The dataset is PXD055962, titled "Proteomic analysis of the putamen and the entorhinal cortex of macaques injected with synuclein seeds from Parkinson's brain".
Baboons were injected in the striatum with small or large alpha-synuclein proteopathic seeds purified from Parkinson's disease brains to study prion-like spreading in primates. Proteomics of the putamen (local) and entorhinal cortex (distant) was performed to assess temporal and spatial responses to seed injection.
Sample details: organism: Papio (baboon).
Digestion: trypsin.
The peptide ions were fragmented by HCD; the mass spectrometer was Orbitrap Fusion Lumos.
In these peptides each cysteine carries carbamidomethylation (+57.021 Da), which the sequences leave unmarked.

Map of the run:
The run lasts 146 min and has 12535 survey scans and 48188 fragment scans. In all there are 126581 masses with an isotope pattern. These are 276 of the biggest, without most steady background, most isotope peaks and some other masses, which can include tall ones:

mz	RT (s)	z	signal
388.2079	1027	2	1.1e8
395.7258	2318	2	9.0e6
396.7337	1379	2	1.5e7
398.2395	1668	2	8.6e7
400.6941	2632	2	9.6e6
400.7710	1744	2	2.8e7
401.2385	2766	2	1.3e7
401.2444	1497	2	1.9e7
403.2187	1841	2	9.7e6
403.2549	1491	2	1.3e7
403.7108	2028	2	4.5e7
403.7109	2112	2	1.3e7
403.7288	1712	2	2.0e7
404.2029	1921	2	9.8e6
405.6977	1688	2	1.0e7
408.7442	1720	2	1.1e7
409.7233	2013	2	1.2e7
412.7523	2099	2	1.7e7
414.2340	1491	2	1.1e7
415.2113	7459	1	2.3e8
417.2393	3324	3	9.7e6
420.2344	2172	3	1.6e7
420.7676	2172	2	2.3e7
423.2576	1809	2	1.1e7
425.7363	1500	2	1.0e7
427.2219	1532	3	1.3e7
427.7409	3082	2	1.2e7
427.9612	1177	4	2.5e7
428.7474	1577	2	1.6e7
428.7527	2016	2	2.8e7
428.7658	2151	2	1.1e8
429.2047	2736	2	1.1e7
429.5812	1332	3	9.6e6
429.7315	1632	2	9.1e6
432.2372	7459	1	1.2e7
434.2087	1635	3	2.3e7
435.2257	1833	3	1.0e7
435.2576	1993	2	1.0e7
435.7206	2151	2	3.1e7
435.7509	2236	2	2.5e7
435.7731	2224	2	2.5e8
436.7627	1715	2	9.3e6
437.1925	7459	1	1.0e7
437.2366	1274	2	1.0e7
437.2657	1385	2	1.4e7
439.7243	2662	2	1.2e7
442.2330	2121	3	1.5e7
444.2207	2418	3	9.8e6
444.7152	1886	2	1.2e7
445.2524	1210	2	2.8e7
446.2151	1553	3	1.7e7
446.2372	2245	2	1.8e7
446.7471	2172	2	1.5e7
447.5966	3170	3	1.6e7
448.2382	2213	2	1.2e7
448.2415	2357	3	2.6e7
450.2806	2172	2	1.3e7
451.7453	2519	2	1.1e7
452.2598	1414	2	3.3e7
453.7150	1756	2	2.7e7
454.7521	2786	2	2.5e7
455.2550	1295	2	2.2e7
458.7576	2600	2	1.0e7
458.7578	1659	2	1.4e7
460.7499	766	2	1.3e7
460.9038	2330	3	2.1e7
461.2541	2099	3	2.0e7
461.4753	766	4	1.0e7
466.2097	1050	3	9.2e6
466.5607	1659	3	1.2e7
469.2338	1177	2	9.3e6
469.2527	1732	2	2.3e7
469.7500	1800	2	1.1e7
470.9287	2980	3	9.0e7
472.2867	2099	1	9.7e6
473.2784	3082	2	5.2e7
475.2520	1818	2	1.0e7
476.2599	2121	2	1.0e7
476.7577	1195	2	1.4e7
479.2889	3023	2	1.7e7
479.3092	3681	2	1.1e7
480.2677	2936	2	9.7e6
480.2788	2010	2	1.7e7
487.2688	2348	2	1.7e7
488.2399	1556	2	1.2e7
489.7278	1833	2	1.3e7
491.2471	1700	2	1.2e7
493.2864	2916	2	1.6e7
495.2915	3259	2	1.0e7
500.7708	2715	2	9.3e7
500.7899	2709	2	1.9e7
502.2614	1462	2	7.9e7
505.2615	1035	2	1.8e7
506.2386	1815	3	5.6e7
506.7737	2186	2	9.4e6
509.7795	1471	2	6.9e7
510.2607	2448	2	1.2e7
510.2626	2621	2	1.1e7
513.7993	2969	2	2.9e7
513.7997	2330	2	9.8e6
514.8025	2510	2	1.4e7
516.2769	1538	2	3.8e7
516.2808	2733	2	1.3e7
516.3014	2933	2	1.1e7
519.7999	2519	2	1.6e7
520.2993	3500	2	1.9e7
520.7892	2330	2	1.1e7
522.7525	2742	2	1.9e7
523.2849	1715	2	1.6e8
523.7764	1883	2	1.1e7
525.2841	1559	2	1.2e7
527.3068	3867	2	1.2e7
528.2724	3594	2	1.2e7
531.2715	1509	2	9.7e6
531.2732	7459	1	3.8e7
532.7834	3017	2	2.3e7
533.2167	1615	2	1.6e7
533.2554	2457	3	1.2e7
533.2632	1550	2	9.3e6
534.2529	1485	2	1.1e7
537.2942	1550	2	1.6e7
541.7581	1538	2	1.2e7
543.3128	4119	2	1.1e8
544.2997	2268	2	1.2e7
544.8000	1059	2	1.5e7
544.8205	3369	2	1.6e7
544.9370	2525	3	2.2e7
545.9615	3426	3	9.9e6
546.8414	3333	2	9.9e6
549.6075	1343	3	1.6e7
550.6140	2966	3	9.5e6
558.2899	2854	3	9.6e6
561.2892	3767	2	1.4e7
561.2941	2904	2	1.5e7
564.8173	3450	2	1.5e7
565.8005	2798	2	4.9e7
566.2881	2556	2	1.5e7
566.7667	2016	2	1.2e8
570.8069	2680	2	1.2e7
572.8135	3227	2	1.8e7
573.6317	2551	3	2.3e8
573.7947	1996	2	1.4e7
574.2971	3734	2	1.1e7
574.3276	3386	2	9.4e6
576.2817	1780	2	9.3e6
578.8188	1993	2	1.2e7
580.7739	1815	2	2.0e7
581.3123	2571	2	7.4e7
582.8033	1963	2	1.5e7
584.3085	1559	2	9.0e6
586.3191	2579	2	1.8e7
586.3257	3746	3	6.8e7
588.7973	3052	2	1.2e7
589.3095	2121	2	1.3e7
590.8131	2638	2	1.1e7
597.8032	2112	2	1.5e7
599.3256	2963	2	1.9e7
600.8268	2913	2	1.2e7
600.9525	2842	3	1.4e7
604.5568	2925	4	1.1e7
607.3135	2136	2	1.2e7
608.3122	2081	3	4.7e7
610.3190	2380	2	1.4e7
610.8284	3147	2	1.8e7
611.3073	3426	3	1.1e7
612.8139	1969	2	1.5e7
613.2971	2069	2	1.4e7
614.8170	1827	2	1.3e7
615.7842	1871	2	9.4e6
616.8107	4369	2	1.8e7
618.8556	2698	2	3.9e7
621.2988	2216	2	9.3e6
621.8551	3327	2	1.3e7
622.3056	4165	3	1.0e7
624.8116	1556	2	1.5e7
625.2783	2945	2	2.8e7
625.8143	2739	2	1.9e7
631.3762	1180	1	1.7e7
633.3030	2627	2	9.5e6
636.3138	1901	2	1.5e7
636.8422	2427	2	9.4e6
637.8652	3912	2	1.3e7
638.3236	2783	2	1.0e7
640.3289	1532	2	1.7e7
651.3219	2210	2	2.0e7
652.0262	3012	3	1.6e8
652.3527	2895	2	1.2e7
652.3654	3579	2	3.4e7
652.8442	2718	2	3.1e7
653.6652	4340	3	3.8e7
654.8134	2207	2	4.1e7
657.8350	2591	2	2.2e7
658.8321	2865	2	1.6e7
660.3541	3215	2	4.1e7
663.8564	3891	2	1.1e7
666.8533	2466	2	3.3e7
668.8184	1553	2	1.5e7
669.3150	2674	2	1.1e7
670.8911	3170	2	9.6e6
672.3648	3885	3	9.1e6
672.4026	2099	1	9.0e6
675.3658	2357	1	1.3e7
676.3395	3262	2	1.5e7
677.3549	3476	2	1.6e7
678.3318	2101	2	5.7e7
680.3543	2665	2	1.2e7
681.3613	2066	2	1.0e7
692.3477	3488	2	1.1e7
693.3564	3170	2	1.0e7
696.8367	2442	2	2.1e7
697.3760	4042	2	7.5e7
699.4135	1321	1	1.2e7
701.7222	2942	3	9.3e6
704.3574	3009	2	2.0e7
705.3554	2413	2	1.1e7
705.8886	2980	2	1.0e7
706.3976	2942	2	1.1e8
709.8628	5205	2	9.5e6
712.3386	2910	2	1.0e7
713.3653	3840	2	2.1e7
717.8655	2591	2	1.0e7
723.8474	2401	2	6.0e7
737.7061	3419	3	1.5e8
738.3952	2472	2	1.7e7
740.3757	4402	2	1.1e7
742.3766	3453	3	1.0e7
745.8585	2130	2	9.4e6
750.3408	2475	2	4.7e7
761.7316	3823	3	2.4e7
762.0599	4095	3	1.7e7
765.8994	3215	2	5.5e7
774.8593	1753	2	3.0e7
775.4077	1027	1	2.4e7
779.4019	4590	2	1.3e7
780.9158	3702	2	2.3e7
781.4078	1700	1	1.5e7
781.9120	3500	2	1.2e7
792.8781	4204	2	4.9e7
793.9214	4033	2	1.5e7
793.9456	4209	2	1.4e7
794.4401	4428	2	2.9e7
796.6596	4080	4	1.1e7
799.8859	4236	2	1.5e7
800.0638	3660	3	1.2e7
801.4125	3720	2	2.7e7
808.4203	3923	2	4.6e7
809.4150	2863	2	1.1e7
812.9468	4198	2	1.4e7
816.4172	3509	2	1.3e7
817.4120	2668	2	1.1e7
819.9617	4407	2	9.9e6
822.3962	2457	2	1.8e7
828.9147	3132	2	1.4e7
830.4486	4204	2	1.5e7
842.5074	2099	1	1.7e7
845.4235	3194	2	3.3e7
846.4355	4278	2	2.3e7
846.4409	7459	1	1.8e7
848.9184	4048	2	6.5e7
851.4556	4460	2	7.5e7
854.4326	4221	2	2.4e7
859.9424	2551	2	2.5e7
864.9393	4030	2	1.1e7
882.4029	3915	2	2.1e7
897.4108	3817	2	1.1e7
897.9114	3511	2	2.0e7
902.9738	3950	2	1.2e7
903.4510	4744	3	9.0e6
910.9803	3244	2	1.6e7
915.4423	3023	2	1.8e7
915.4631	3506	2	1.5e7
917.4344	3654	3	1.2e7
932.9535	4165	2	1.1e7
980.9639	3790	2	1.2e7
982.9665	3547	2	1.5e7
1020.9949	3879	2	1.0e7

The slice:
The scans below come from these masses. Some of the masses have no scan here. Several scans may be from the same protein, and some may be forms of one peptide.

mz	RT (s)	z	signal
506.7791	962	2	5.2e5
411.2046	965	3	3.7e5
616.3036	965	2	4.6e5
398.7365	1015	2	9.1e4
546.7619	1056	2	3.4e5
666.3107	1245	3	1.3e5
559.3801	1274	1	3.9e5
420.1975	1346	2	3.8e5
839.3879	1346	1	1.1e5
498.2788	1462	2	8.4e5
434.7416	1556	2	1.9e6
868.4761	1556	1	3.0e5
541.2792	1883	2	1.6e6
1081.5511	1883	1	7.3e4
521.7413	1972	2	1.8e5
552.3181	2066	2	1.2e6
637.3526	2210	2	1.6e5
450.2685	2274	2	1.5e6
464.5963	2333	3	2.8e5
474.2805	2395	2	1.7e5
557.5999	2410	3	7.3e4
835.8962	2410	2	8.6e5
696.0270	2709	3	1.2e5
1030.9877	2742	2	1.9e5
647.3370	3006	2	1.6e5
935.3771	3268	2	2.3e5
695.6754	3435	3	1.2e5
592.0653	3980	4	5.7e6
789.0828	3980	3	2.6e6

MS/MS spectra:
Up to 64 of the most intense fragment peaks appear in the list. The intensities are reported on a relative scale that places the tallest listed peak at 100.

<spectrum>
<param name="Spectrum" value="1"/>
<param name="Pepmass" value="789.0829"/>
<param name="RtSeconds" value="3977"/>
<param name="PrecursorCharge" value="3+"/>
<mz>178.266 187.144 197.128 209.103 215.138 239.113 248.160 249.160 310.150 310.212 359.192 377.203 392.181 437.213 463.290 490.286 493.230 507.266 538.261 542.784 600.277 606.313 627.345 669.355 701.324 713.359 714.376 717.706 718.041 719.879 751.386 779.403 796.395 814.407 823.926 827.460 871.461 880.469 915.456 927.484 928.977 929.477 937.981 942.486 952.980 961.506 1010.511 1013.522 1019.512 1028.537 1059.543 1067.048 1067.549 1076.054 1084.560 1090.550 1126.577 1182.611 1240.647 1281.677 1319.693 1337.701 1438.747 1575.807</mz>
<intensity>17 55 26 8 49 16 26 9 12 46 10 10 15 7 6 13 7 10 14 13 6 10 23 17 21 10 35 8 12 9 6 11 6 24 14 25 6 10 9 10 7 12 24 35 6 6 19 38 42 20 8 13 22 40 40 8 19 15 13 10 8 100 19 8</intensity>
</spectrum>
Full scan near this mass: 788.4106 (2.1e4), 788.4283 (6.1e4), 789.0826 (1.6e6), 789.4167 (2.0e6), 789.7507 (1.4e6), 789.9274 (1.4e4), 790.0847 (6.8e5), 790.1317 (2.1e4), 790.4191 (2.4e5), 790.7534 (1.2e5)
Identified fragments: 187.144 [a(2)], 197.128 [b(2)-H2O], 209.103 [internal AH], 215.138 [b(2)], 239.113 [internal HT], 248.160 [y(2)], 310.150 [internal AHT], 310.212 [b(3)-H2O], 359.192 [y(3)-H2O], 377.203 [y(3)], 392.181 [internal LYD], 437.213 [internal DIAH], 490.286 [y(4)], 493.230 [internal TLYD], 507.266 [y(9)++], 542.784 [y(10)++], 606.313 [b(5)], 627.345 [y(5)], 669.355 [y(13)++], 714.376 [y(6)], 717.706 [y(20)+++], 718.041 [y(20)+++ M+1], 719.879 [y(14)++], 751.386 [y(21)+++], 779.403 [y(15)-H2O++], 823.926 [y(16)++], 827.460 [y(7)], 871.461 [y(17)-H2O++], 880.469 [y(17)++], 927.484 [b(8)], 928.977 [y(18)-H2O++], 929.477 [b(18)-H2O++], 937.981 [y(18)++], 942.486 [y(8)], 1013.522 [y(9)], 1019.512 [y(19)++], 1028.537 [b(9)], 1059.543 [b(20)++], 1067.048 [y(20)-H2O++], 1067.549 [y(20)-H2O++ M+1], 1076.054 [y(20)++], 1084.560 [y(10)], 1126.577 [y(21)++], 1182.611 [b(11)], 1240.647 [y(12)], 1281.677 [b(12)], 1319.693 [y(13)-H2O], 1337.701 [y(13)], 1438.747 [y(14)], 1575.807 [y(15)]
Potential peptides:
#1 LTLYDIAHTPGVAADLSHIETK [confident]
Source protein: Malate dehydrogenase (MDH2, A0A096NA99, Papio anubis)

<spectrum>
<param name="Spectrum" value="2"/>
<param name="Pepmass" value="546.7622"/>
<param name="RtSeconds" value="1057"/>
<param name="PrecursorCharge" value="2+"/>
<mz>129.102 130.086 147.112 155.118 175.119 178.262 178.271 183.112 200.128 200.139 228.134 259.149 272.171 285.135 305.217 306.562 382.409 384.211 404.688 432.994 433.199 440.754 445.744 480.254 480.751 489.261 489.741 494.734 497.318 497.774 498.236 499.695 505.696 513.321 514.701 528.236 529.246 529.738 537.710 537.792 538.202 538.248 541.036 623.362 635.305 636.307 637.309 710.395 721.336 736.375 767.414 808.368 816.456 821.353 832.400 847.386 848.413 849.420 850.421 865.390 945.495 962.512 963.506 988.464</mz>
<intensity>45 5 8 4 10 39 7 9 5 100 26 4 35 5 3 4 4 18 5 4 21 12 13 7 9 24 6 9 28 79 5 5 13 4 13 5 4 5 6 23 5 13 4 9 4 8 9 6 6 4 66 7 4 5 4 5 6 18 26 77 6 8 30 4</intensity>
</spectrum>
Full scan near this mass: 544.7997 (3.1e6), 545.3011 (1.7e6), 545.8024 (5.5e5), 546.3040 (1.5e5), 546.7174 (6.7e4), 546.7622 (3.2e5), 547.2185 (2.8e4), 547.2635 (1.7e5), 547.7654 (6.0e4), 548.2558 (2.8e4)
Identified fragments: 175.119 [y(1)], 200.139 [a(2)], 228.134 [b(2)], 272.171 [y(2)], 384.211 [y(8)-H3PO4++], 404.688 [y(7)++], 433.199 [y(8)++], 440.754 [y(9)-H3PO4++], 489.741 [y(9)++], 497.318 [y(4)], 497.774 [p-H3PO4++], 538.248 [p-NH3++], 623.362 [y(6)-H3PO4], 710.395 [y(7)-H3PO4], 721.336 [y(6)], 767.414 [y(8)-H3PO4], 808.368 [y(7)], 821.353 [b(8)], 847.386 [y(8)-H2O], 865.390 [y(8)]
Potential peptides:
#1 NLGSGS(+79.97)PKPR [probable]
Source protein: Dihydropyrimidinase-related protein 2 (DPYSL2, A0A096NZ33, Papio anubis)

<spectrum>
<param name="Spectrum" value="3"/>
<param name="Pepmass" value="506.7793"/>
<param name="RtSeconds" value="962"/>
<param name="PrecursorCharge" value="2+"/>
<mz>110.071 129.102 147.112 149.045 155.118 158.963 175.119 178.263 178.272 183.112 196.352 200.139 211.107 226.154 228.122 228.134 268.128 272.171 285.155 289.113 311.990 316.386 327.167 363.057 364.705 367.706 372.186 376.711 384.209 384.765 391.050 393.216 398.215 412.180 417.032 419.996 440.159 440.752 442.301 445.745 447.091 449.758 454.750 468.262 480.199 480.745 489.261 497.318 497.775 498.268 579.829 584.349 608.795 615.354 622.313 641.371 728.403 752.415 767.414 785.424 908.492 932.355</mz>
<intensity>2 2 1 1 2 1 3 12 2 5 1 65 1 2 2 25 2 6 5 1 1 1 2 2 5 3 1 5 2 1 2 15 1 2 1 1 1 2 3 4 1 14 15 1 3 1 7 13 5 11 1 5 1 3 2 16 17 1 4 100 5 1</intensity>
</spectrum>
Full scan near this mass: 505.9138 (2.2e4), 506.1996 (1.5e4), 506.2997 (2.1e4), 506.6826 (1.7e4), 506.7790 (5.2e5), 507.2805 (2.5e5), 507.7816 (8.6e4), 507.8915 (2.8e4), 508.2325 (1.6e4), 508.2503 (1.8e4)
Relative to scan 2, this peptide measures about 79.97 Da lighter. Shared peaks include scan 2's b(2), y(1), y(2) and y(4). Moved by the same mass, divided by the ion's charge: that scan's y(6) to 641.371, y(7) to 728.403, y(7)++ to 364.705, y(8) to 785.424, y(8)++ to 393.216.
Identified fragments: 175.119 [y(1)], 200.139 [a(2)], 211.107 [b(2)-NH3], 226.154 [internal PK], 228.134 [b(2)], 268.128 [b(3)-NH3], 272.171 [y(2)], 285.155 [b(3)], 289.113 [internal GSGS], 364.705 [y(7)++], 372.186 [b(4)], 384.209 [y(8)-H2O++], 393.216 [y(8)++], 412.180 [b(5)-NH3], 440.752 [y(9)-H2O++], 449.758 [y(9)++], 497.318 [y(4)], 497.775 [p-H2O++], 498.268 [p-NH3++], 584.349 [y(5)], 641.371 [y(6)], 728.403 [y(7)], 767.414 [y(8)-H2O], 785.424 [y(8)]
Potential peptides:
#1 NLGSGSPKPR [confident]
Source protein: Dihydropyrimidinase-related protein 2 (DPYSL2, A0A096NZ33, Papio anubis)

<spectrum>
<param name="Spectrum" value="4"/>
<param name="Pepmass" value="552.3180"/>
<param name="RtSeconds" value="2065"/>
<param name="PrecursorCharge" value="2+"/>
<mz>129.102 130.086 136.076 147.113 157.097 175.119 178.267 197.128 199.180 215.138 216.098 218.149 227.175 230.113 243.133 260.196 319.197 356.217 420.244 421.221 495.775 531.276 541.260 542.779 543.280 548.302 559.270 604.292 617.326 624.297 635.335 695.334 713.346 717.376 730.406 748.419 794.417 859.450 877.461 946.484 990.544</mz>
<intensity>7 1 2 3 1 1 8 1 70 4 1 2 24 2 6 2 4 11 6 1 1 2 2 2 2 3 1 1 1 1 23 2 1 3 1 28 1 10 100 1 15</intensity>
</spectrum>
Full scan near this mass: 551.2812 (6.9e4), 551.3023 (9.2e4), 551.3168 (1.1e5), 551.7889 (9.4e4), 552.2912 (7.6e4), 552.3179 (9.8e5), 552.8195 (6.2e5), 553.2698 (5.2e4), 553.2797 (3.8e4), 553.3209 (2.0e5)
Identified fragments: 129.102 [y(1)-H2O], 130.086 [y(1)-NH3], 147.113 [y(1)], 199.180 [a(2)], 215.138 [internal IE-CO], 216.098 [internal SQ], 218.149 [y(2)], 227.175 [b(2)], 230.113 [internal QT], 243.133 [internal IE], 319.197 [y(3)], 356.217 [b(3)], 420.244 [y(4)], 495.775 [y(9)++], 531.276 [y(5)-NH3], 548.302 [y(5)], 617.326 [y(6)-H2O], 635.335 [y(6)], 730.406 [y(7)-H2O], 748.419 [y(7)], 859.450 [y(8)-H2O], 877.461 [y(8)], 990.544 [y(9)]
Potential peptides:
#1 IIELSQTTAK [confident]
Source protein: Neural cell adhesion molecule 2 (NCAM2, A0A096NAB5, Papio anubis)

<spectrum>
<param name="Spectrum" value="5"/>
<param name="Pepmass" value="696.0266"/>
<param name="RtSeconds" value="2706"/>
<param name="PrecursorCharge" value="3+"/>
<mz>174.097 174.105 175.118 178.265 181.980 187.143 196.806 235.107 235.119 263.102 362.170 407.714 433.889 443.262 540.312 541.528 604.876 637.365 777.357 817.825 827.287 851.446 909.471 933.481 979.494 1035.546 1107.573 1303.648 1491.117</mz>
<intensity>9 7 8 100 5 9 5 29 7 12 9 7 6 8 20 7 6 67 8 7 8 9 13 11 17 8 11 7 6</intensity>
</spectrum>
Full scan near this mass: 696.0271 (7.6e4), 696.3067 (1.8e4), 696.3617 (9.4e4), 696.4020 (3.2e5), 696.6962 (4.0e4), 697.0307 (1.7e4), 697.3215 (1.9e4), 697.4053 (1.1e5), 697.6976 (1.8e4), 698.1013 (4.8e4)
Identified fragments: 235.107 [a(2)], 235.119 [internal PH], 263.102 [b(2)], 362.170 [b(3)], 443.262 [y(5)], 540.312 [y(6)], 637.365 [y(7)], 851.446 [b(8)], 909.471 [y(10)], 979.494 [b(9)], 1107.573 [y(12)], 1303.648 [b(13)-H2O]
Potential peptides:
#1 DFVAPHLAQPTGSQPPPAGAK [probable]
Source protein: FAST kinase domain-containing protein 4 (TBRG4, A0A8I5NTF4, Papio anubis)

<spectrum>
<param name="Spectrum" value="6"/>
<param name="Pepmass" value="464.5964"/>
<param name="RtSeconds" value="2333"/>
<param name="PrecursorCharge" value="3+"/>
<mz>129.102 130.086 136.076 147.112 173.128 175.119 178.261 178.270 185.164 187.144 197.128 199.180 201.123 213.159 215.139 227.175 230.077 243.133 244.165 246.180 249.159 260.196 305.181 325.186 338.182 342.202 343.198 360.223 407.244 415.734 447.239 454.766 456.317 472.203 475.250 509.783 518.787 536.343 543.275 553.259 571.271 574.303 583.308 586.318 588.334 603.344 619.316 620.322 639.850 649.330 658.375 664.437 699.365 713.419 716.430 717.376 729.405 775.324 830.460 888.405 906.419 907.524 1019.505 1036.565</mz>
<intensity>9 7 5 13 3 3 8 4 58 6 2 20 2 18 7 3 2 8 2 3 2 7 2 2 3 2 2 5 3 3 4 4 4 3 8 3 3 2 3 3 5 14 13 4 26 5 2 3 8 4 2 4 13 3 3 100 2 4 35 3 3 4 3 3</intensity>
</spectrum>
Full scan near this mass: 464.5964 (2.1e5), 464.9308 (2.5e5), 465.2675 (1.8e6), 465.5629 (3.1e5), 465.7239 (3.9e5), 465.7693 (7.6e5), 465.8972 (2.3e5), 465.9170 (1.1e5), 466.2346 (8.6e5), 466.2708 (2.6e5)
Identified fragments: 129.102 [y(1)-H2O], 130.086 [y(1)-NH3], 136.076 [Y immonium], 147.112 [y(1)], 187.144 [y(3)++], 199.180 [a(2)], 227.175 [b(2)], 260.196 [y(2)], 509.783 [y(8)-H2O++], 518.787 [y(8)++], 536.343 [y(4)], 574.303 [y(9)-H2O++], 583.308 [y(9)++], 639.850 [y(10)++], 664.437 [y(5)], 907.524 [y(7)], 1019.505 [b(8)], 1036.565 [y(8)]
Potential peptides:
#1 LIEENEKYILK [confident]
Source protein: Neural cell adhesion molecule 2 (NCAM2, A0A096NAB5, Papio anubis)

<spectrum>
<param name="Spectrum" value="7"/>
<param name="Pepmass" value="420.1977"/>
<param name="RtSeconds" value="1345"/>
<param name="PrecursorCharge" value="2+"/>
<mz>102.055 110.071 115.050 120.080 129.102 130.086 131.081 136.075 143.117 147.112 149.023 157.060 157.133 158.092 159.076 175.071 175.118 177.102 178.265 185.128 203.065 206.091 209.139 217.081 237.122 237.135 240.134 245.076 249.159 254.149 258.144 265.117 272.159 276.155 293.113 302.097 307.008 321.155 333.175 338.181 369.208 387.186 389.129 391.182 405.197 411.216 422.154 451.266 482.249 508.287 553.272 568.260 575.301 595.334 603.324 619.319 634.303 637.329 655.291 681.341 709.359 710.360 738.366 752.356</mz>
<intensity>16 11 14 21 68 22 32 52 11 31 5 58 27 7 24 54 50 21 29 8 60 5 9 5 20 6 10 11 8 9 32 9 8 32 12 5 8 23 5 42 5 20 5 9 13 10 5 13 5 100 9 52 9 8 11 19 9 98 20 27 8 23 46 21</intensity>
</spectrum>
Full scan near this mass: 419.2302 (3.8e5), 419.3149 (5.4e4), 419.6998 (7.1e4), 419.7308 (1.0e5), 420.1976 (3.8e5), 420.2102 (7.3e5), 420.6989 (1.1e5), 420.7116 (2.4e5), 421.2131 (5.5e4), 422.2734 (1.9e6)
Identified fragments: 102.055 [E immonium], 136.075 [Y immonium], 158.092 [y(1)-NH3], 175.071 [a(2)], 175.118 [y(1)], 203.065 [b(2)], 302.097 [internal DEG], 321.155 [y(2)-NH3], 338.181 [y(2)], 389.129 [b(4)], 451.266 [y(3)], 508.287 [y(4)], 619.319 [y(5)-H2O], 637.329 [y(5)], 752.356 [y(6)]
Potential peptides:
#1 SDEGIYR [confident]
Source protein: Neural cell adhesion molecule 2 (NCAM2, A0A096NAB5, Papio anubis)
Further peaks fit a co-eluting peptide: TGLYEEK, charge 2, m/z 420.21; its peaks: 147.112 [y(1)], 159.076 [b(2)], 272.159 [b(3)], 276.155 [y(2)], 405.197 [y(3)], 568.260 [y(4)], 681.341 [y(5)], 738.366 [y(6)]

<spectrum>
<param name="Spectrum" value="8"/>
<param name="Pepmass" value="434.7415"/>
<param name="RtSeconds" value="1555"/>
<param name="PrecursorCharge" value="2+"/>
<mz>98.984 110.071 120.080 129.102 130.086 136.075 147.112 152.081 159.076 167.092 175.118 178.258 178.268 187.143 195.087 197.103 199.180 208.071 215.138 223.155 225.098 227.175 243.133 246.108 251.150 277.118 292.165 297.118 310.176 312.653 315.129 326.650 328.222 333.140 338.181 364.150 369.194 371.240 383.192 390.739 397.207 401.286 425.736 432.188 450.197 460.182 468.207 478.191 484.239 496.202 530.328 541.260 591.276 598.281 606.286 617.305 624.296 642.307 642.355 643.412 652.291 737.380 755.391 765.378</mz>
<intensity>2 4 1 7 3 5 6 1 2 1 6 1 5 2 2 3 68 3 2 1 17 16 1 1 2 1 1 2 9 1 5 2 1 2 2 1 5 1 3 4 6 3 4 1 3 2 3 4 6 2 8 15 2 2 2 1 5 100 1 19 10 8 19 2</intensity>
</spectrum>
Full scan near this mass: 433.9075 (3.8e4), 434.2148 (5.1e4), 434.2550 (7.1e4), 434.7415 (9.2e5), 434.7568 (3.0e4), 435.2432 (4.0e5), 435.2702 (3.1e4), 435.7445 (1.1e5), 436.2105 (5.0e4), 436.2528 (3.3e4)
Identified fragments: 129.102 [y(1)-H2O], 130.086 [y(1)-NH3], 136.075 [Y immonium], 147.112 [y(1)], 159.076 [internal TG], 187.143 [internal LT-CO], 199.180 [a(2)], 215.138 [internal LT], 227.175 [b(2)], 246.108 [internal TGS], 292.165 [y(2)-H2O], 310.176 [y(2)], 312.653 [y(6)-H2O++], 328.222 [b(3)], 333.140 [internal TGSS], 369.194 [y(7)-H2O++], 397.207 [y(3)], 425.736 [p-H2O++], 484.239 [y(4)], 541.260 [y(5)], 624.296 [y(6)-H2O], 642.307 [y(6)], 737.380 [y(7)-H2O], 755.391 [y(7)]
Potential peptides:
#1 LLTGSSYK [confident]
Source protein: CB1 cannabinoid receptor-interacting protein 1 (CNRIP1, A0A8I5NPT2, Papio anubis)

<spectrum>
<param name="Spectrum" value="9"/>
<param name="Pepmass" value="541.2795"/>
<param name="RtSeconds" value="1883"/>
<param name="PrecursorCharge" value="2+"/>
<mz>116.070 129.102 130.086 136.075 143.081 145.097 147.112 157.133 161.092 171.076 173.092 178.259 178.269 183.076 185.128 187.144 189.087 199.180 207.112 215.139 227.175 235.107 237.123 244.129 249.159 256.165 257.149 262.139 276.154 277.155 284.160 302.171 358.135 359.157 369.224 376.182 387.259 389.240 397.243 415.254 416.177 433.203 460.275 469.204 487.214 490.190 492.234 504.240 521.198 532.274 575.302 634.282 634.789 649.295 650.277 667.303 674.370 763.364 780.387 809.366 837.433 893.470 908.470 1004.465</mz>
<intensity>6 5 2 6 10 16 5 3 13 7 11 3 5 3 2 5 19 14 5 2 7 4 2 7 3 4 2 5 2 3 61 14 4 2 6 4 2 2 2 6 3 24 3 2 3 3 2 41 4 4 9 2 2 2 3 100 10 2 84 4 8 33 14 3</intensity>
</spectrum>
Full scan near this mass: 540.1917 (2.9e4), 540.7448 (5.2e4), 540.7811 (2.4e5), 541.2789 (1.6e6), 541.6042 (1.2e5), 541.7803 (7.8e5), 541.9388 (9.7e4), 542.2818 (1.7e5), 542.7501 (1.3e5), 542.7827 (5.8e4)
Identified fragments: 129.102 [y(1)-H2O], 130.086 [y(1)-NH3], 136.075 [Y immonium], 147.112 [y(1)], 161.092 [a(2)], 171.076 [b(2)-H2O], 187.144 [internal TI-CO], 189.087 [b(2)], 199.180 [internal IL-CO], 207.112 [internal YA-CO], 215.139 [internal TI], 227.175 [internal IL], 235.107 [internal YA], 244.129 [y(2)-H2O], 249.159 [internal LY-CO], 262.139 [y(2)], 277.155 [internal LY], 284.160 [b(3)-H2O], 302.171 [b(3)], 358.135 [internal AGND], 359.157 [y(3)-NH3], 376.182 [y(3)], 387.259 [a(4)], 397.243 [b(4)-H2O], 415.254 [b(4)], 416.177 [y(4)-NH3], 433.203 [y(4)], 487.214 [y(5)-NH3], 504.240 [y(5)], 532.274 [p-H2O++], 649.295 [y(6)-H2O], 650.277 [y(6)-NH3], 667.303 [y(6)], 763.364 [y(7)-NH3], 780.387 [y(7)], 893.470 [y(8)]
Potential peptides:
#1 STILYAGNDK [confident]
Source protein: Opioid binding protein/cell adhesion molecule like (OPCML, A0A096ND39, Papio anubis)

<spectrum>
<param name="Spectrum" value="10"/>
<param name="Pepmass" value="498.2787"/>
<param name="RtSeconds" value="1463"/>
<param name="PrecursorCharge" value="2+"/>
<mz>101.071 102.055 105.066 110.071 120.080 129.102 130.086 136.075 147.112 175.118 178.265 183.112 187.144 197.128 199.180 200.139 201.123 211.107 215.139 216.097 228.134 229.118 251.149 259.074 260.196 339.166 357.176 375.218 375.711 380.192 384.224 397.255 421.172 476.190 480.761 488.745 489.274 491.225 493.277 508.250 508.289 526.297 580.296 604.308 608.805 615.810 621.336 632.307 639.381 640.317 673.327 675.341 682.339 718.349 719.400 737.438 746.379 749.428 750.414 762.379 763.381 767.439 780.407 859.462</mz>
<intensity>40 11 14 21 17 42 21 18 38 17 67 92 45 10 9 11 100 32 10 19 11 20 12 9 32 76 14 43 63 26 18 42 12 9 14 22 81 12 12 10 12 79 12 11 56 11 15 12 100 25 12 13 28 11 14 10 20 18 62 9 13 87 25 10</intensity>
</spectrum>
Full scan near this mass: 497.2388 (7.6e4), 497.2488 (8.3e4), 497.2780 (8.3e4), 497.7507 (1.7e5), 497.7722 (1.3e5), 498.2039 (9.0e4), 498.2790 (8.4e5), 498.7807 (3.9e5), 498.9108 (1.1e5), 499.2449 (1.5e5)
Identified fragments: 101.071 [Q immonium], 102.055 [a(1)], 110.071 [H immonium], 129.102 [y(1)-H2O], 130.086 [y(1)-NH3], 147.112 [y(1)], 200.139 [internal VQ-CO], 201.123 [a(2)], 211.107 [b(2)-H2O], 228.134 [internal VQ], 229.118 [b(2)], 251.149 [internal HI], 260.196 [y(2)], 339.166 [b(3)-H2O], 357.176 [b(3)], 375.218 [y(6)-H2O++], 375.711 [y(6)-NH3++], 380.192 [internal IEH], 384.224 [y(6)++], 397.255 [y(3)], 489.274 [p-H2O++], 493.277 [internal IEHI], 508.250 [internal QIEH], 508.289 [y(4)-H2O], 526.297 [y(4)], 639.381 [y(5)], 718.349 [b(6)-H2O], 749.428 [y(6)-H2O], 750.414 [y(6)-NH3], 767.439 [y(6)]
Potential peptides:
#1 EVQIEHIK [confident]
Source protein: Carboxymethylenebutenolidase homolog (CMBL, A0A096MSN0, Papio anubis)

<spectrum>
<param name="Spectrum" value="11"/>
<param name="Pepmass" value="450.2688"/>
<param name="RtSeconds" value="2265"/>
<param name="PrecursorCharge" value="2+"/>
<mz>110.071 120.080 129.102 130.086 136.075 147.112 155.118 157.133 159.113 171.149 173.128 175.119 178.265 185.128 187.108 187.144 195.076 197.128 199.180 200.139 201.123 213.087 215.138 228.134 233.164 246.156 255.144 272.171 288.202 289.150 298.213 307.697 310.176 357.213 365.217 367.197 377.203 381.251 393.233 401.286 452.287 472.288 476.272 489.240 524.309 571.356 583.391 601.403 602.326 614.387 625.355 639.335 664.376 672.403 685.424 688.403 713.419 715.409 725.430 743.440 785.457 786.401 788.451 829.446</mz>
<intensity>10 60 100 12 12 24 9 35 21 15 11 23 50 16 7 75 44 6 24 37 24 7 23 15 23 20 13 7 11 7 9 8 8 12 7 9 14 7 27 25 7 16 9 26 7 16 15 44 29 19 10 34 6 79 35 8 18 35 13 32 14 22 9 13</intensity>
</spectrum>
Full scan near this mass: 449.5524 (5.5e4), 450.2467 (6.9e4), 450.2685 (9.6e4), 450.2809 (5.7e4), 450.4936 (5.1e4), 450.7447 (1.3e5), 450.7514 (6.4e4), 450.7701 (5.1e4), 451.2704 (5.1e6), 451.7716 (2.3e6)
Identified fragments: 157.133 [a(2)], 175.119 [y(1)], 185.128 [b(2)], 246.156 [y(2)], 298.213 [b(3)], 489.240 [y(4)], 602.326 [y(5)], 715.409 [y(6)]
Potential peptides:
#1 ALLIQDAR [probable]
Source protein: FAST kinase domain-containing protein 4 (TBRG4, A0A8I5NTF4, Papio anubis)

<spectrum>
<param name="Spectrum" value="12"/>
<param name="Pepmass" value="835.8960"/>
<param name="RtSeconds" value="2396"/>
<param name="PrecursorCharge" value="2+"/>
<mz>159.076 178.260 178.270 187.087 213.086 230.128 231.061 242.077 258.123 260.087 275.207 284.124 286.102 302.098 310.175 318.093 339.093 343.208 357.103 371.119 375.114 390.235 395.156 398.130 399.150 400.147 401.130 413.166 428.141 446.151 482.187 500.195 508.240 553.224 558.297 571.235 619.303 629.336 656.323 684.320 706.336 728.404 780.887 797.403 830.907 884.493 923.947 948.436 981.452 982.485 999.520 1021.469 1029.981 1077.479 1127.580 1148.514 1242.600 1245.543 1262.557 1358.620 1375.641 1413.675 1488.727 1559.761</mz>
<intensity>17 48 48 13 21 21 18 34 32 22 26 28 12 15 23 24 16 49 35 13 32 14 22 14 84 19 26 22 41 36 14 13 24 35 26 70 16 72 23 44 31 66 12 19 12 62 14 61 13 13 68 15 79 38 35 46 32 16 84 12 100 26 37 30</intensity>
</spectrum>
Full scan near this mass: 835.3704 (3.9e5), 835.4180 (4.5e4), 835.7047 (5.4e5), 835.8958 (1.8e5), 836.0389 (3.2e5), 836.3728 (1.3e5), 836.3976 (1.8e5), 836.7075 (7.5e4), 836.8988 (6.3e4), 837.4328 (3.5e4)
Identified fragments: 230.128 [a(2)], 258.123 [b(2)], 343.208 [y(3)], 558.297 [y(5)], 629.336 [y(6)], 728.404 [y(7)], 884.493 [y(9)], 982.485 [y(10)-NH3], 999.520 [y(10)], 1127.580 [y(11)], 1242.600 [y(12)], 1413.675 [y(14)]
Potential peptides:
#1 AWGNN(+0.98)QDGVVASQPAR [probable]
#2 AWGN(+0.98)NQDGVVASQPAR [unlikely]
Source protein: Multifunctional fusion protein (SNAP25, A0A2I3MH75, Papio anubis)

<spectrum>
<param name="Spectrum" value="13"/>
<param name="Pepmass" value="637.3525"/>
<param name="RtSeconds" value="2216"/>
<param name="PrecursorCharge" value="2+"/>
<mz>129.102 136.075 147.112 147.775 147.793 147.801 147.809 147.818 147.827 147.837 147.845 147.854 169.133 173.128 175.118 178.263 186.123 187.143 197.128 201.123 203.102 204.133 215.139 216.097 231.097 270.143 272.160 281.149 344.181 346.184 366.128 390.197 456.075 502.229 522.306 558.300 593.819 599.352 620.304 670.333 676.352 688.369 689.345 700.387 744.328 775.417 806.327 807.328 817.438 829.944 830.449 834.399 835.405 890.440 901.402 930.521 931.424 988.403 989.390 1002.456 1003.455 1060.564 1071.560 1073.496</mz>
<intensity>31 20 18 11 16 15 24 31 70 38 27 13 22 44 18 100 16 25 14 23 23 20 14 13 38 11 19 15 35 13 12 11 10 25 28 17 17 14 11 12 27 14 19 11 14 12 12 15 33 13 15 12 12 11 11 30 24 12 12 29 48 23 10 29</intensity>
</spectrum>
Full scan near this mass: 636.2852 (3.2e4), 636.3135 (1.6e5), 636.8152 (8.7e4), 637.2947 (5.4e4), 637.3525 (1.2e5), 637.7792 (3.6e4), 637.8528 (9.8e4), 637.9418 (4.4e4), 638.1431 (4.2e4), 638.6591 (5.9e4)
Identified fragments: 129.102 [y(1)-H2O], 147.112 [y(1)], 186.123 [y(2)-H2O], 203.102 [a(2)], 204.133 [y(2)], 231.097 [b(2)], 344.181 [b(3)], 390.197 [y(4)], 522.306 [y(10)++], 689.345 [y(7)], 700.387 [b(6)], 817.438 [y(8)], 930.521 [y(9)]
Potential peptides:
#1 TELLKDAIGEGK [confident]
Source protein: Myelin-oligodendrocyte glycoprotein (MOG, A0A2I3NFI8, Papio anubis)

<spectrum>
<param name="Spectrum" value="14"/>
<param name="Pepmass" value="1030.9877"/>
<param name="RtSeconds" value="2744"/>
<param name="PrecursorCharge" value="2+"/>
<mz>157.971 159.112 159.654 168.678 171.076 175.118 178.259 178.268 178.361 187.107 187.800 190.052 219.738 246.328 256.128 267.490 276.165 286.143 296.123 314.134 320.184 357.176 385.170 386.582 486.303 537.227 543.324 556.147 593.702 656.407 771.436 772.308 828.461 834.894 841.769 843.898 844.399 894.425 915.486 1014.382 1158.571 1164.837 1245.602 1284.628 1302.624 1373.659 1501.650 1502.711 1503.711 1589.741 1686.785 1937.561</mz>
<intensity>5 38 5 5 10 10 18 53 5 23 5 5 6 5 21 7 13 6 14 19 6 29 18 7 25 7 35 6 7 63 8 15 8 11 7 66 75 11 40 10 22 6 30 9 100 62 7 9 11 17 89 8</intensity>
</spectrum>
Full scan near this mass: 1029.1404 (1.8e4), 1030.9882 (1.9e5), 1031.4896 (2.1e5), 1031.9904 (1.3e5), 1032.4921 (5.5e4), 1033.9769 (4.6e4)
Identified fragments: 159.112 [a(2)], 175.118 [y(1)], 187.107 [b(2)], 256.128 [b(3)-H2O], 276.165 [y(2)], 296.123 [internal PSE-H2O], 314.134 [internal PSE], 357.176 [b(4)-H2O], 385.170 [internal PSEA], 486.303 [y(4)], 543.324 [y(5)], 656.407 [y(6)], 771.436 [y(7)], 828.461 [y(8)], 834.894 [y(17)-H2O++], 843.898 [y(17)++], 844.399 [y(17)++ M+1], 894.425 [y(18)++], 915.486 [y(9)], 1158.571 [y(11)], 1245.602 [y(12)], 1302.624 [y(13)], 1373.659 [y(14)], 1502.711 [y(15)], 1503.711 [y(15) M+1], 1589.741 [y(16)], 1686.785 [y(17)]
Potential peptides:
#1 SVSTPSEAGSQDSGDLGPLTR [confident]
Source protein: Cytoplasmic dynein 1 intermediate chain 1 (DYNC1I1, A0A8I5N0H5, Papio anubis)

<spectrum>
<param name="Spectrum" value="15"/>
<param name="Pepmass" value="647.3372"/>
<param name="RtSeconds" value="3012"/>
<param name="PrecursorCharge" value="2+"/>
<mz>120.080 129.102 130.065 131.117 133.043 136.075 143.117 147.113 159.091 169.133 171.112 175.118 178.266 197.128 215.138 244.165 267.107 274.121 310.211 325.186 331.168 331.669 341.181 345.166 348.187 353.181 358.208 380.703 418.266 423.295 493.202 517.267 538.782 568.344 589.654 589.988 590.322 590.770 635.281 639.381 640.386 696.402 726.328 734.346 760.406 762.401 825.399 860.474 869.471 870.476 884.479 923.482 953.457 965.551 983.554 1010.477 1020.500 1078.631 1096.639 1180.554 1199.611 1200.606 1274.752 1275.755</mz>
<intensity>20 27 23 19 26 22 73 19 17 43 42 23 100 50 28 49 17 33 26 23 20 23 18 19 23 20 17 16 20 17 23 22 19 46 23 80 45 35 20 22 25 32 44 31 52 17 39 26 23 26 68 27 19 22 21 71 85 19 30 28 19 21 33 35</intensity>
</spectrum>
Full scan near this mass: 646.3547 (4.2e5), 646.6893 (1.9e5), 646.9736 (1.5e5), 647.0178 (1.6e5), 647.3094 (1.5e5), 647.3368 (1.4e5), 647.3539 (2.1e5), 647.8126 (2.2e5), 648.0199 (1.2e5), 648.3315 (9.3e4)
Identified fragments: 120.080 [F immonium], 129.102 [y(1)-H2O], 143.117 [a(2)], 147.113 [y(1)], 171.112 [b(2)], 568.344 [b(6)], 726.328 [y(6)], 825.399 [y(7)], 953.457 [y(8)], 1010.477 [y(9)]
Potential peptides:
#1 LGIGQVSSFEEK [confident]
Source protein: Malate dehydrogenase (MDH2, A0A096NA99, Papio anubis)

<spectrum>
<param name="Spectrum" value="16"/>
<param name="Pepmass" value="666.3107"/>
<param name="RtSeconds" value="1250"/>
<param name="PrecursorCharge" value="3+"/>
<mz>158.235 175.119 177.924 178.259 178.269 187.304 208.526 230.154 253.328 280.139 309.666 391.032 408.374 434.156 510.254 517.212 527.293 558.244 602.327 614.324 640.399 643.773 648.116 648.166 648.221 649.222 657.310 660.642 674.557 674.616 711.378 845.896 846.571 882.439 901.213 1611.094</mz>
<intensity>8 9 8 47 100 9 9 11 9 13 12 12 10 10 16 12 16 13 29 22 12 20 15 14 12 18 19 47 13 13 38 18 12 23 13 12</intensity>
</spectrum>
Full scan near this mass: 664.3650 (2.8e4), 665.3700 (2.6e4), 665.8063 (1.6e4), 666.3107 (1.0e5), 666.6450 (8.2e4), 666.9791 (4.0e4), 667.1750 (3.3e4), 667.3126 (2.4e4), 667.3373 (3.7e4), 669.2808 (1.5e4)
Identified fragments: 175.119 [y(1)], 280.139 [a(3)], 510.254 [y(10)++], 527.293 [y(5)], 558.244 [b(10)++], 614.324 [y(6)], 643.773 [b(12)++], 660.642 [p-NH3+++], 711.378 [y(7)], 882.439 [y(9)]
Potential peptides:
#1 (+42.01)-AGHTQQPSEHGNPSPAPSR [probable]
Source protein: Solute carrier family 7 member 10 (SLC7A10, A0A8I5NP15, Papio anubis)

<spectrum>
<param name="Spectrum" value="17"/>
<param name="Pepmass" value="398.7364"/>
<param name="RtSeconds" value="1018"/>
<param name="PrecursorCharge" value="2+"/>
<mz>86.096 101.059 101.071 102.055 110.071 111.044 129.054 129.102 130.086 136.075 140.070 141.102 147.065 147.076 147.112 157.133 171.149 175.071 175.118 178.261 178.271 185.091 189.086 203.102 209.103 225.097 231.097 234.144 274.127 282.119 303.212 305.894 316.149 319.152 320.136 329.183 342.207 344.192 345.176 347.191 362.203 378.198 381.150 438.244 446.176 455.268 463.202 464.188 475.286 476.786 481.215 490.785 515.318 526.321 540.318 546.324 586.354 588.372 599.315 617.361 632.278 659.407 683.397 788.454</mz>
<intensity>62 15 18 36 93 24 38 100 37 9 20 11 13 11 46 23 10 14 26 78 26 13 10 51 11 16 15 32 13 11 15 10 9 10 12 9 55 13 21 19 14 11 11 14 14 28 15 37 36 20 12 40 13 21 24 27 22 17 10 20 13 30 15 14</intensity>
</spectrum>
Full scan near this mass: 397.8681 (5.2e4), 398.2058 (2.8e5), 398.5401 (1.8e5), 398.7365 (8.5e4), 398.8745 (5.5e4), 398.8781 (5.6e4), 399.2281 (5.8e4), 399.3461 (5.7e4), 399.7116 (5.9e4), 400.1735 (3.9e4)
Identified fragments: 86.096 [L/I immonium], 102.055 [E immonium], 110.071 [H immonium], 129.102 [y(1)-H2O], 130.086 [y(1)-NH3], 147.112 [y(1)], 209.103 [b(2)], 329.183 [internal EKA], 475.286 [y(4)], 588.372 [y(5)], 659.407 [y(6)]
Potential peptides:
#1 HAIEKAK [possible]
Source protein: Eukaryotic elongation factor 2 kinase (EEF2K, A0A2I3M294, Papio anubis), if the peptide is right

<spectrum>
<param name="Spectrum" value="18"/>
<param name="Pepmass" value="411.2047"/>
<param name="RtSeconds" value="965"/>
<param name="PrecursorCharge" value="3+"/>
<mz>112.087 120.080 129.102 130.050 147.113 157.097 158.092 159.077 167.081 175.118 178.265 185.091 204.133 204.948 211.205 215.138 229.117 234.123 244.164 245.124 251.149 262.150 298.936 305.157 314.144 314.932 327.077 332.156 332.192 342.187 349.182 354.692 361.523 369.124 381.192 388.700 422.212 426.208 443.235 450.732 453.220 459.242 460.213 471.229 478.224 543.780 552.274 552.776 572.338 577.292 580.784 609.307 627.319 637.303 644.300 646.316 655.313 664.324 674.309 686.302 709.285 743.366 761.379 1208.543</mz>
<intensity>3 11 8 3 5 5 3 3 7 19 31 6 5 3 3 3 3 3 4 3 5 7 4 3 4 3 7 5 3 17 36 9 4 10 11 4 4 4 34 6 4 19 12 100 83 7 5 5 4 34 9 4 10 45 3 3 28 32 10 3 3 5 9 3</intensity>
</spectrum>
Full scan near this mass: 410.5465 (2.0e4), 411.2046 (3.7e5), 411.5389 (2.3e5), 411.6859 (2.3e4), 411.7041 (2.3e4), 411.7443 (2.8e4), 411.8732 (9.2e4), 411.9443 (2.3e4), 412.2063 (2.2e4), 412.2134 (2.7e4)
Identified fragments: 112.087 [R-NH3 immonium], 157.097 [internal PS-CO], 158.092 [y(1)-NH3], 167.081 [internal PS-H2O], 175.118 [y(1)], 185.091 [internal PS], 229.117 [internal VE], 245.124 [y(2)-NH3], 262.150 [y(2)], 332.156 [y(3)-NH3], 342.187 [b(4)], 349.182 [y(3)], 381.192 [y(7)++], 443.235 [a(5)], 453.220 [b(5)-H2O], 460.213 [y(4)-H2O], 471.229 [b(5)], 478.224 [y(4)], 577.292 [y(5)], 627.319 [a(7)], 637.303 [b(7)-H2O], 646.316 [y(6)-H2O], 655.313 [b(7)], 664.324 [y(6)], 743.366 [y(7)-H2O], 761.379 [y(7)]
Potential peptides:
#1 RAGGEPSVESSR [confident]
Source protein: Dihydropyrimidinase-related protein 2 (DPYSL2, A0A096NZ33, Papio anubis)

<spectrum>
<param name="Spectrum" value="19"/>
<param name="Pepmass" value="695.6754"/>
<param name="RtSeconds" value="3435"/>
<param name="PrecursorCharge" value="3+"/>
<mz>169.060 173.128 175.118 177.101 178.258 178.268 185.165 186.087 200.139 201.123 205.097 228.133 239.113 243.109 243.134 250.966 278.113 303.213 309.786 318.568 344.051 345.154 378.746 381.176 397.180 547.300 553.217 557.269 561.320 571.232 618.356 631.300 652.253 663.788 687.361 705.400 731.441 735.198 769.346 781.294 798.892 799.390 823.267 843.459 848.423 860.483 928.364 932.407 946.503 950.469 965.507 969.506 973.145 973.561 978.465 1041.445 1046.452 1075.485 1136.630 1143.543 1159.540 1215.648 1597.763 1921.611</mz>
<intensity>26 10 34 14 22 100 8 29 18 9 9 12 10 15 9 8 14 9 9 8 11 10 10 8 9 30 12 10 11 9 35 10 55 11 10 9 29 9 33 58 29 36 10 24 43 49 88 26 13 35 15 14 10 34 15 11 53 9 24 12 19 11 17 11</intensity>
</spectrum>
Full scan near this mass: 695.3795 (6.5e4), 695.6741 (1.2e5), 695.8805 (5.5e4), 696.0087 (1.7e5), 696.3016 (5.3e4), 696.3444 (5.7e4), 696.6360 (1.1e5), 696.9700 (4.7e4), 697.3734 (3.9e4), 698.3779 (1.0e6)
Identified fragments: 169.060 [b(2)-NH3], 175.118 [y(1)], 186.087 [b(2)], 200.139 [y(3)-NH3++], 243.109 [b(3)], 303.213 [y(2)], 618.356 [y(5)], 731.441 [y(6)], 798.892 [y(13)++], 799.390 [y(13)++ M+1], 843.459 [y(7)-NH3], 848.423 [y(14)++], 860.483 [y(7)], 950.469 [y(16)++], 973.561 [y(8)], 1136.630 [y(9)]
Potential peptides:
#1 GQGFVSEDEYLEISDIKR [confident]
Source protein: Opioid binding protein/cell adhesion molecule like (OPCML, A0A096ND39, Papio anubis)

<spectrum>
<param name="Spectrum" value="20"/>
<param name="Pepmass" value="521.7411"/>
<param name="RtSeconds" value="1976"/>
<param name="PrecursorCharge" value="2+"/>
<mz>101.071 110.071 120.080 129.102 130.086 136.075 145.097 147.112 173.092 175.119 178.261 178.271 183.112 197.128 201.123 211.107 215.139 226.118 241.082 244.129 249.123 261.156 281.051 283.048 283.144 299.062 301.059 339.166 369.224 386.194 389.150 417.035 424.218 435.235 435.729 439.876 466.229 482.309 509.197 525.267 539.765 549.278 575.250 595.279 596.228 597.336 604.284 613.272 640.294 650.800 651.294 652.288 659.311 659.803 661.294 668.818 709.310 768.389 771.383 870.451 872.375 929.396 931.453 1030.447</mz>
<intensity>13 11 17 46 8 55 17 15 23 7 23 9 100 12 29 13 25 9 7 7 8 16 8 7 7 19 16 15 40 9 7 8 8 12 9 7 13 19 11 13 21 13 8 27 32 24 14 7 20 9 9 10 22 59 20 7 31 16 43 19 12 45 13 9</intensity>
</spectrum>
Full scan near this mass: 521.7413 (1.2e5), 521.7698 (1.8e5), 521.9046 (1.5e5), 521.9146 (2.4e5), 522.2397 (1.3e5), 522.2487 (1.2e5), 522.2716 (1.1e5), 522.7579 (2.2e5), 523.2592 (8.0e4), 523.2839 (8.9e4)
Identified fragments: 136.075 [Y immonium], 175.119 [y(1)], 435.235 [y(3)], 549.278 [y(4)], 709.310 [y(5)], 872.375 [y(6)], 929.396 [y(7)]
Potential peptides:
#1 LGYCNPYR [probable]
Source protein: Ferrochelatase (FECH, A0A096MPX9, Papio anubis)
Further peaks fit a co-eluting peptide: EVQEFYKDTYNK, charge 3, m/z 521.91; its peaks: 147.112 [y(1)], 261.156 [y(2)], 424.218 [y(3)], 525.267 [y(4)], 640.294 [y(5)], 768.389 [y(6)], 931.453 [y(7)]

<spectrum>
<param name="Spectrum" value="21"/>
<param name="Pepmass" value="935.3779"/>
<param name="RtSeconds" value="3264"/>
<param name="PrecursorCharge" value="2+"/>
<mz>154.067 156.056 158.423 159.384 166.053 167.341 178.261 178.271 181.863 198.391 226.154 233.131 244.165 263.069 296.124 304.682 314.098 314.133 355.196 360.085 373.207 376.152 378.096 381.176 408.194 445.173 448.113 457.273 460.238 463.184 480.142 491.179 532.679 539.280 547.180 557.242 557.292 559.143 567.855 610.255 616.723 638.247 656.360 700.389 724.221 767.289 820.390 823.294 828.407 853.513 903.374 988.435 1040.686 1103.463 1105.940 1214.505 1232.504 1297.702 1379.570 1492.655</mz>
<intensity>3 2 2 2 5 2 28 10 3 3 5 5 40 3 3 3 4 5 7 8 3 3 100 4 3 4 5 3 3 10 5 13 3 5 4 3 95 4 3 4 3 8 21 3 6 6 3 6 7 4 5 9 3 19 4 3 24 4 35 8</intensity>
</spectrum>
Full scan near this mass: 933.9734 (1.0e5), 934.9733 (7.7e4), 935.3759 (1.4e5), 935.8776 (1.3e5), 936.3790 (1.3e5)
Identified fragments: 226.154 [y(2)-H2O], 244.165 [y(2)], 263.069 [internal DM(+15.99)], 296.124 [internal PSE-H2O], 314.098 [b(3)-CH4SO], 314.133 [internal PSE], 355.196 [y(3)-H2O], 360.085 [b(3)-H2O], 373.207 [y(3)], 376.152 [internal DM(+15.99)I], 378.096 [b(3)], 408.194 [internal M(+15.99)IF], 448.113 [internal DCGD], 460.238 [y(4)], 463.184 [a(4)], 491.179 [b(4)], 539.280 [y(5)-H2O], 557.292 [y(5)], 610.255 [a(5)], 638.247 [b(5)], 656.360 [y(6)], 767.289 [b(6)], 828.407 [y(8)], 903.374 [p-CH4SO++], 988.435 [y(9)], 1103.463 [y(10)], 1214.505 [y(11)-H2O], 1232.504 [y(11)], 1379.570 [y(12)], 1492.655 [y(13)]
Potential peptides:
#1 DDM(+15.99)IFEDCGDVPSEPK [confident]
Source protein: Sodium/potassium-transporting ATPase subunit beta (ATP1B1, A0A096MRZ6, Papio anubis)

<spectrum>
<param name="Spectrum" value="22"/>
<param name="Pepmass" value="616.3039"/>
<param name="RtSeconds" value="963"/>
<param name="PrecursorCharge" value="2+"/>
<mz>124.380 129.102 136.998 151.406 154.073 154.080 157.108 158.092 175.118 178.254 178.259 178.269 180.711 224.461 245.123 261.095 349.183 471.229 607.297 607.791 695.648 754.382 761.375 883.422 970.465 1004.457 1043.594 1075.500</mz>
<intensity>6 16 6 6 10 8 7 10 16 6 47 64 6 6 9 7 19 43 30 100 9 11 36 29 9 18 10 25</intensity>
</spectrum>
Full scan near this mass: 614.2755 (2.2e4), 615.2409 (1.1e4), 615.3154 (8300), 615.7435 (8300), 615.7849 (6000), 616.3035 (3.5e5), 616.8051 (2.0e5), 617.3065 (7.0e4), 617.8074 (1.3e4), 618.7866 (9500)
Same neutral mass as scan 18, in a different charge state and at about the same time. Recurring here: scan 18's b(5), y(1), y(3) and y(7).
Identified fragments: 157.108 [y(1)-H2O], 158.092 [y(1)-NH3], 175.118 [y(1)], 245.123 [y(2)-NH3], 349.183 [y(3)], 471.229 [b(5)], 607.297 [p-H2O++], 607.791 [p-NH3++], 754.382 [b(8)], 761.375 [y(7)], 883.422 [b(9)], 970.465 [b(10)], 1004.457 [y(10)], 1075.500 [y(11)]
Potential peptides:
#1 RAGGEPSVESSR [confident]
Source protein: Dihydropyrimidinase-related protein 2 (DPYSL2, A0A096NZ33, Papio anubis)

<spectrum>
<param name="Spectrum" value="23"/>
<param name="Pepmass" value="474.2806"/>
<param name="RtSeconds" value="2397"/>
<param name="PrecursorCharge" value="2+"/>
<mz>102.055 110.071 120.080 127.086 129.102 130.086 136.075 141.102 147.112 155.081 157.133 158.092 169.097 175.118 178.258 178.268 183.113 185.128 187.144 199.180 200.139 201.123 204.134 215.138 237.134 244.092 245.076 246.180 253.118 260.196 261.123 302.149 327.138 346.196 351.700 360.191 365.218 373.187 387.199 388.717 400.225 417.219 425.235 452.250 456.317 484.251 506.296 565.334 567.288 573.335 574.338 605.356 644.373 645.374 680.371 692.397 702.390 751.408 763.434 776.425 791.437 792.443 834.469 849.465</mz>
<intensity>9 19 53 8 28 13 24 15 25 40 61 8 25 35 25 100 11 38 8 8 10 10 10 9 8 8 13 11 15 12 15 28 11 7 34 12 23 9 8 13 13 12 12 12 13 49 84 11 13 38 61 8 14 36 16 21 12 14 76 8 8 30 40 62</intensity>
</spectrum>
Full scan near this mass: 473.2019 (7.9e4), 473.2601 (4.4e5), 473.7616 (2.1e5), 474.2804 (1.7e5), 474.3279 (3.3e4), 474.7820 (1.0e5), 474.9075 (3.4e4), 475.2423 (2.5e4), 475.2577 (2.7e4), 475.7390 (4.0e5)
Identified fragments: 129.102 [y(1)-H2O], 130.086 [y(1)-NH3], 136.075 [Y immonium], 147.112 [y(1)], 157.133 [a(2)], 185.128 [b(2)], 246.180 [y(2)], 360.191 [internal VPY], 506.296 [y(4)], 692.397 [y(6)], 763.434 [y(7)], 834.469 [y(8)]
Potential peptides:
#1 LAASVPYVK [confident]
Source protein: Exportin 7 (XPO7, A0A096N6Y4, Papio anubis)

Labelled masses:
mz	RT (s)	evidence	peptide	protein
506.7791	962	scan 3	NLGSGSPKPR	DPYSL2
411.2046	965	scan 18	RAGGEPSVESSR	DPYSL2
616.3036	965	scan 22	RAGGEPSVESSR	DPYSL2
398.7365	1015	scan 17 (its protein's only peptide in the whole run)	HAIEKAK (uncertain)	EEF2K, if the peptide is right (rests on one peptide)
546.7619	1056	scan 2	NLGSGS(+79.97)PKPR	DPYSL2
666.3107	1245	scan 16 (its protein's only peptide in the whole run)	(+42.01)-AGHTQQPSEHGNPSPAPSR	SLC7A10 (rests on one peptide)
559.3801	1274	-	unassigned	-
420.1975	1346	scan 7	SDEGIYR	NCAM2
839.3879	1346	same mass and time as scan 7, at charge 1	SDEGIYR	NCAM2
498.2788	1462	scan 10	EVQIEHIK	CMBL
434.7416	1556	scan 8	LLTGSSYK	CNRIP1
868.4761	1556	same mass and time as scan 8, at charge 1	LLTGSSYK	CNRIP1
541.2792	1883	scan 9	STILYAGNDK	OPCML
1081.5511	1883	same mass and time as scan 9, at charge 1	STILYAGNDK	OPCML
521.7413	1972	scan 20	LGYCNPYR	FECH
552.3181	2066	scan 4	IIELSQTTAK	NCAM2
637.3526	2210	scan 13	TELLKDAIGEGK	MOG
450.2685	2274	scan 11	ALLIQDAR	TBRG4
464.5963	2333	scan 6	LIEENEKYILK	NCAM2
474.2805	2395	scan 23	LAASVPYVK	XPO7
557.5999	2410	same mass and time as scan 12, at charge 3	AWGNN(+0.98)QDGVVASQPAR (site uncertain)	SNAP25
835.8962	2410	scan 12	AWGNN(+0.98)QDGVVASQPAR (site uncertain)	SNAP25
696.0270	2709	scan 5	DFVAPHLAQPTGSQPPPAGAK	TBRG4
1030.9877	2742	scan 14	SVSTPSEAGSQDSGDLGPLTR	DYNC1I1
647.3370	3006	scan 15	LGIGQVSSFEEK	MDH2
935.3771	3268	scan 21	DDM(+15.99)IFEDCGDVPSEPK	ATP1B1
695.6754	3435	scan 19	GQGFVSEDEYLEISDIKR	OPCML
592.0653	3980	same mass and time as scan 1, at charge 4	LTLYDIAHTPGVAADLSHIETK	MDH2
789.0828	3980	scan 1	LTLYDIAHTPGVAADLSHIETK	MDH2

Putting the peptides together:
- Scans 1 and 15: 2 peptides of Malate dehydrogenase (MDH2, A0A096NA99, Papio anubis). These scans cover residues 53-74 and 303-314 of its 338 residues.
- Scans 2, 3, 18 and 22: 2 peptides of Dihydropyrimidinase-related protein 2 (DPYSL2, A0A096NZ33, Papio anubis). These scans cover residues 22-31 and 88-99 of its 677 residues.
- Scans 4, 6 and 7: 3 peptides of Neural cell adhesion molecule 2 (NCAM2, A0A096NAB5, Papio anubis). These scans cover residues 179-185, 250-260 and 504-513 of its 837 residues.
- Scans 5 and 11: 2 peptides of FAST kinase domain-containing protein 4 (TBRG4, A0A8I5NTF4, Papio anubis). These scans cover residues 119-126 and 555-575 of its 647 residues.
- Scans 9 and 19: 2 peptides of Opioid binding protein/cell adhesion molecule like (OPCML, A0A096ND39, Papio anubis). These scans cover residues 65-74 and 170-187 of its 338 residues.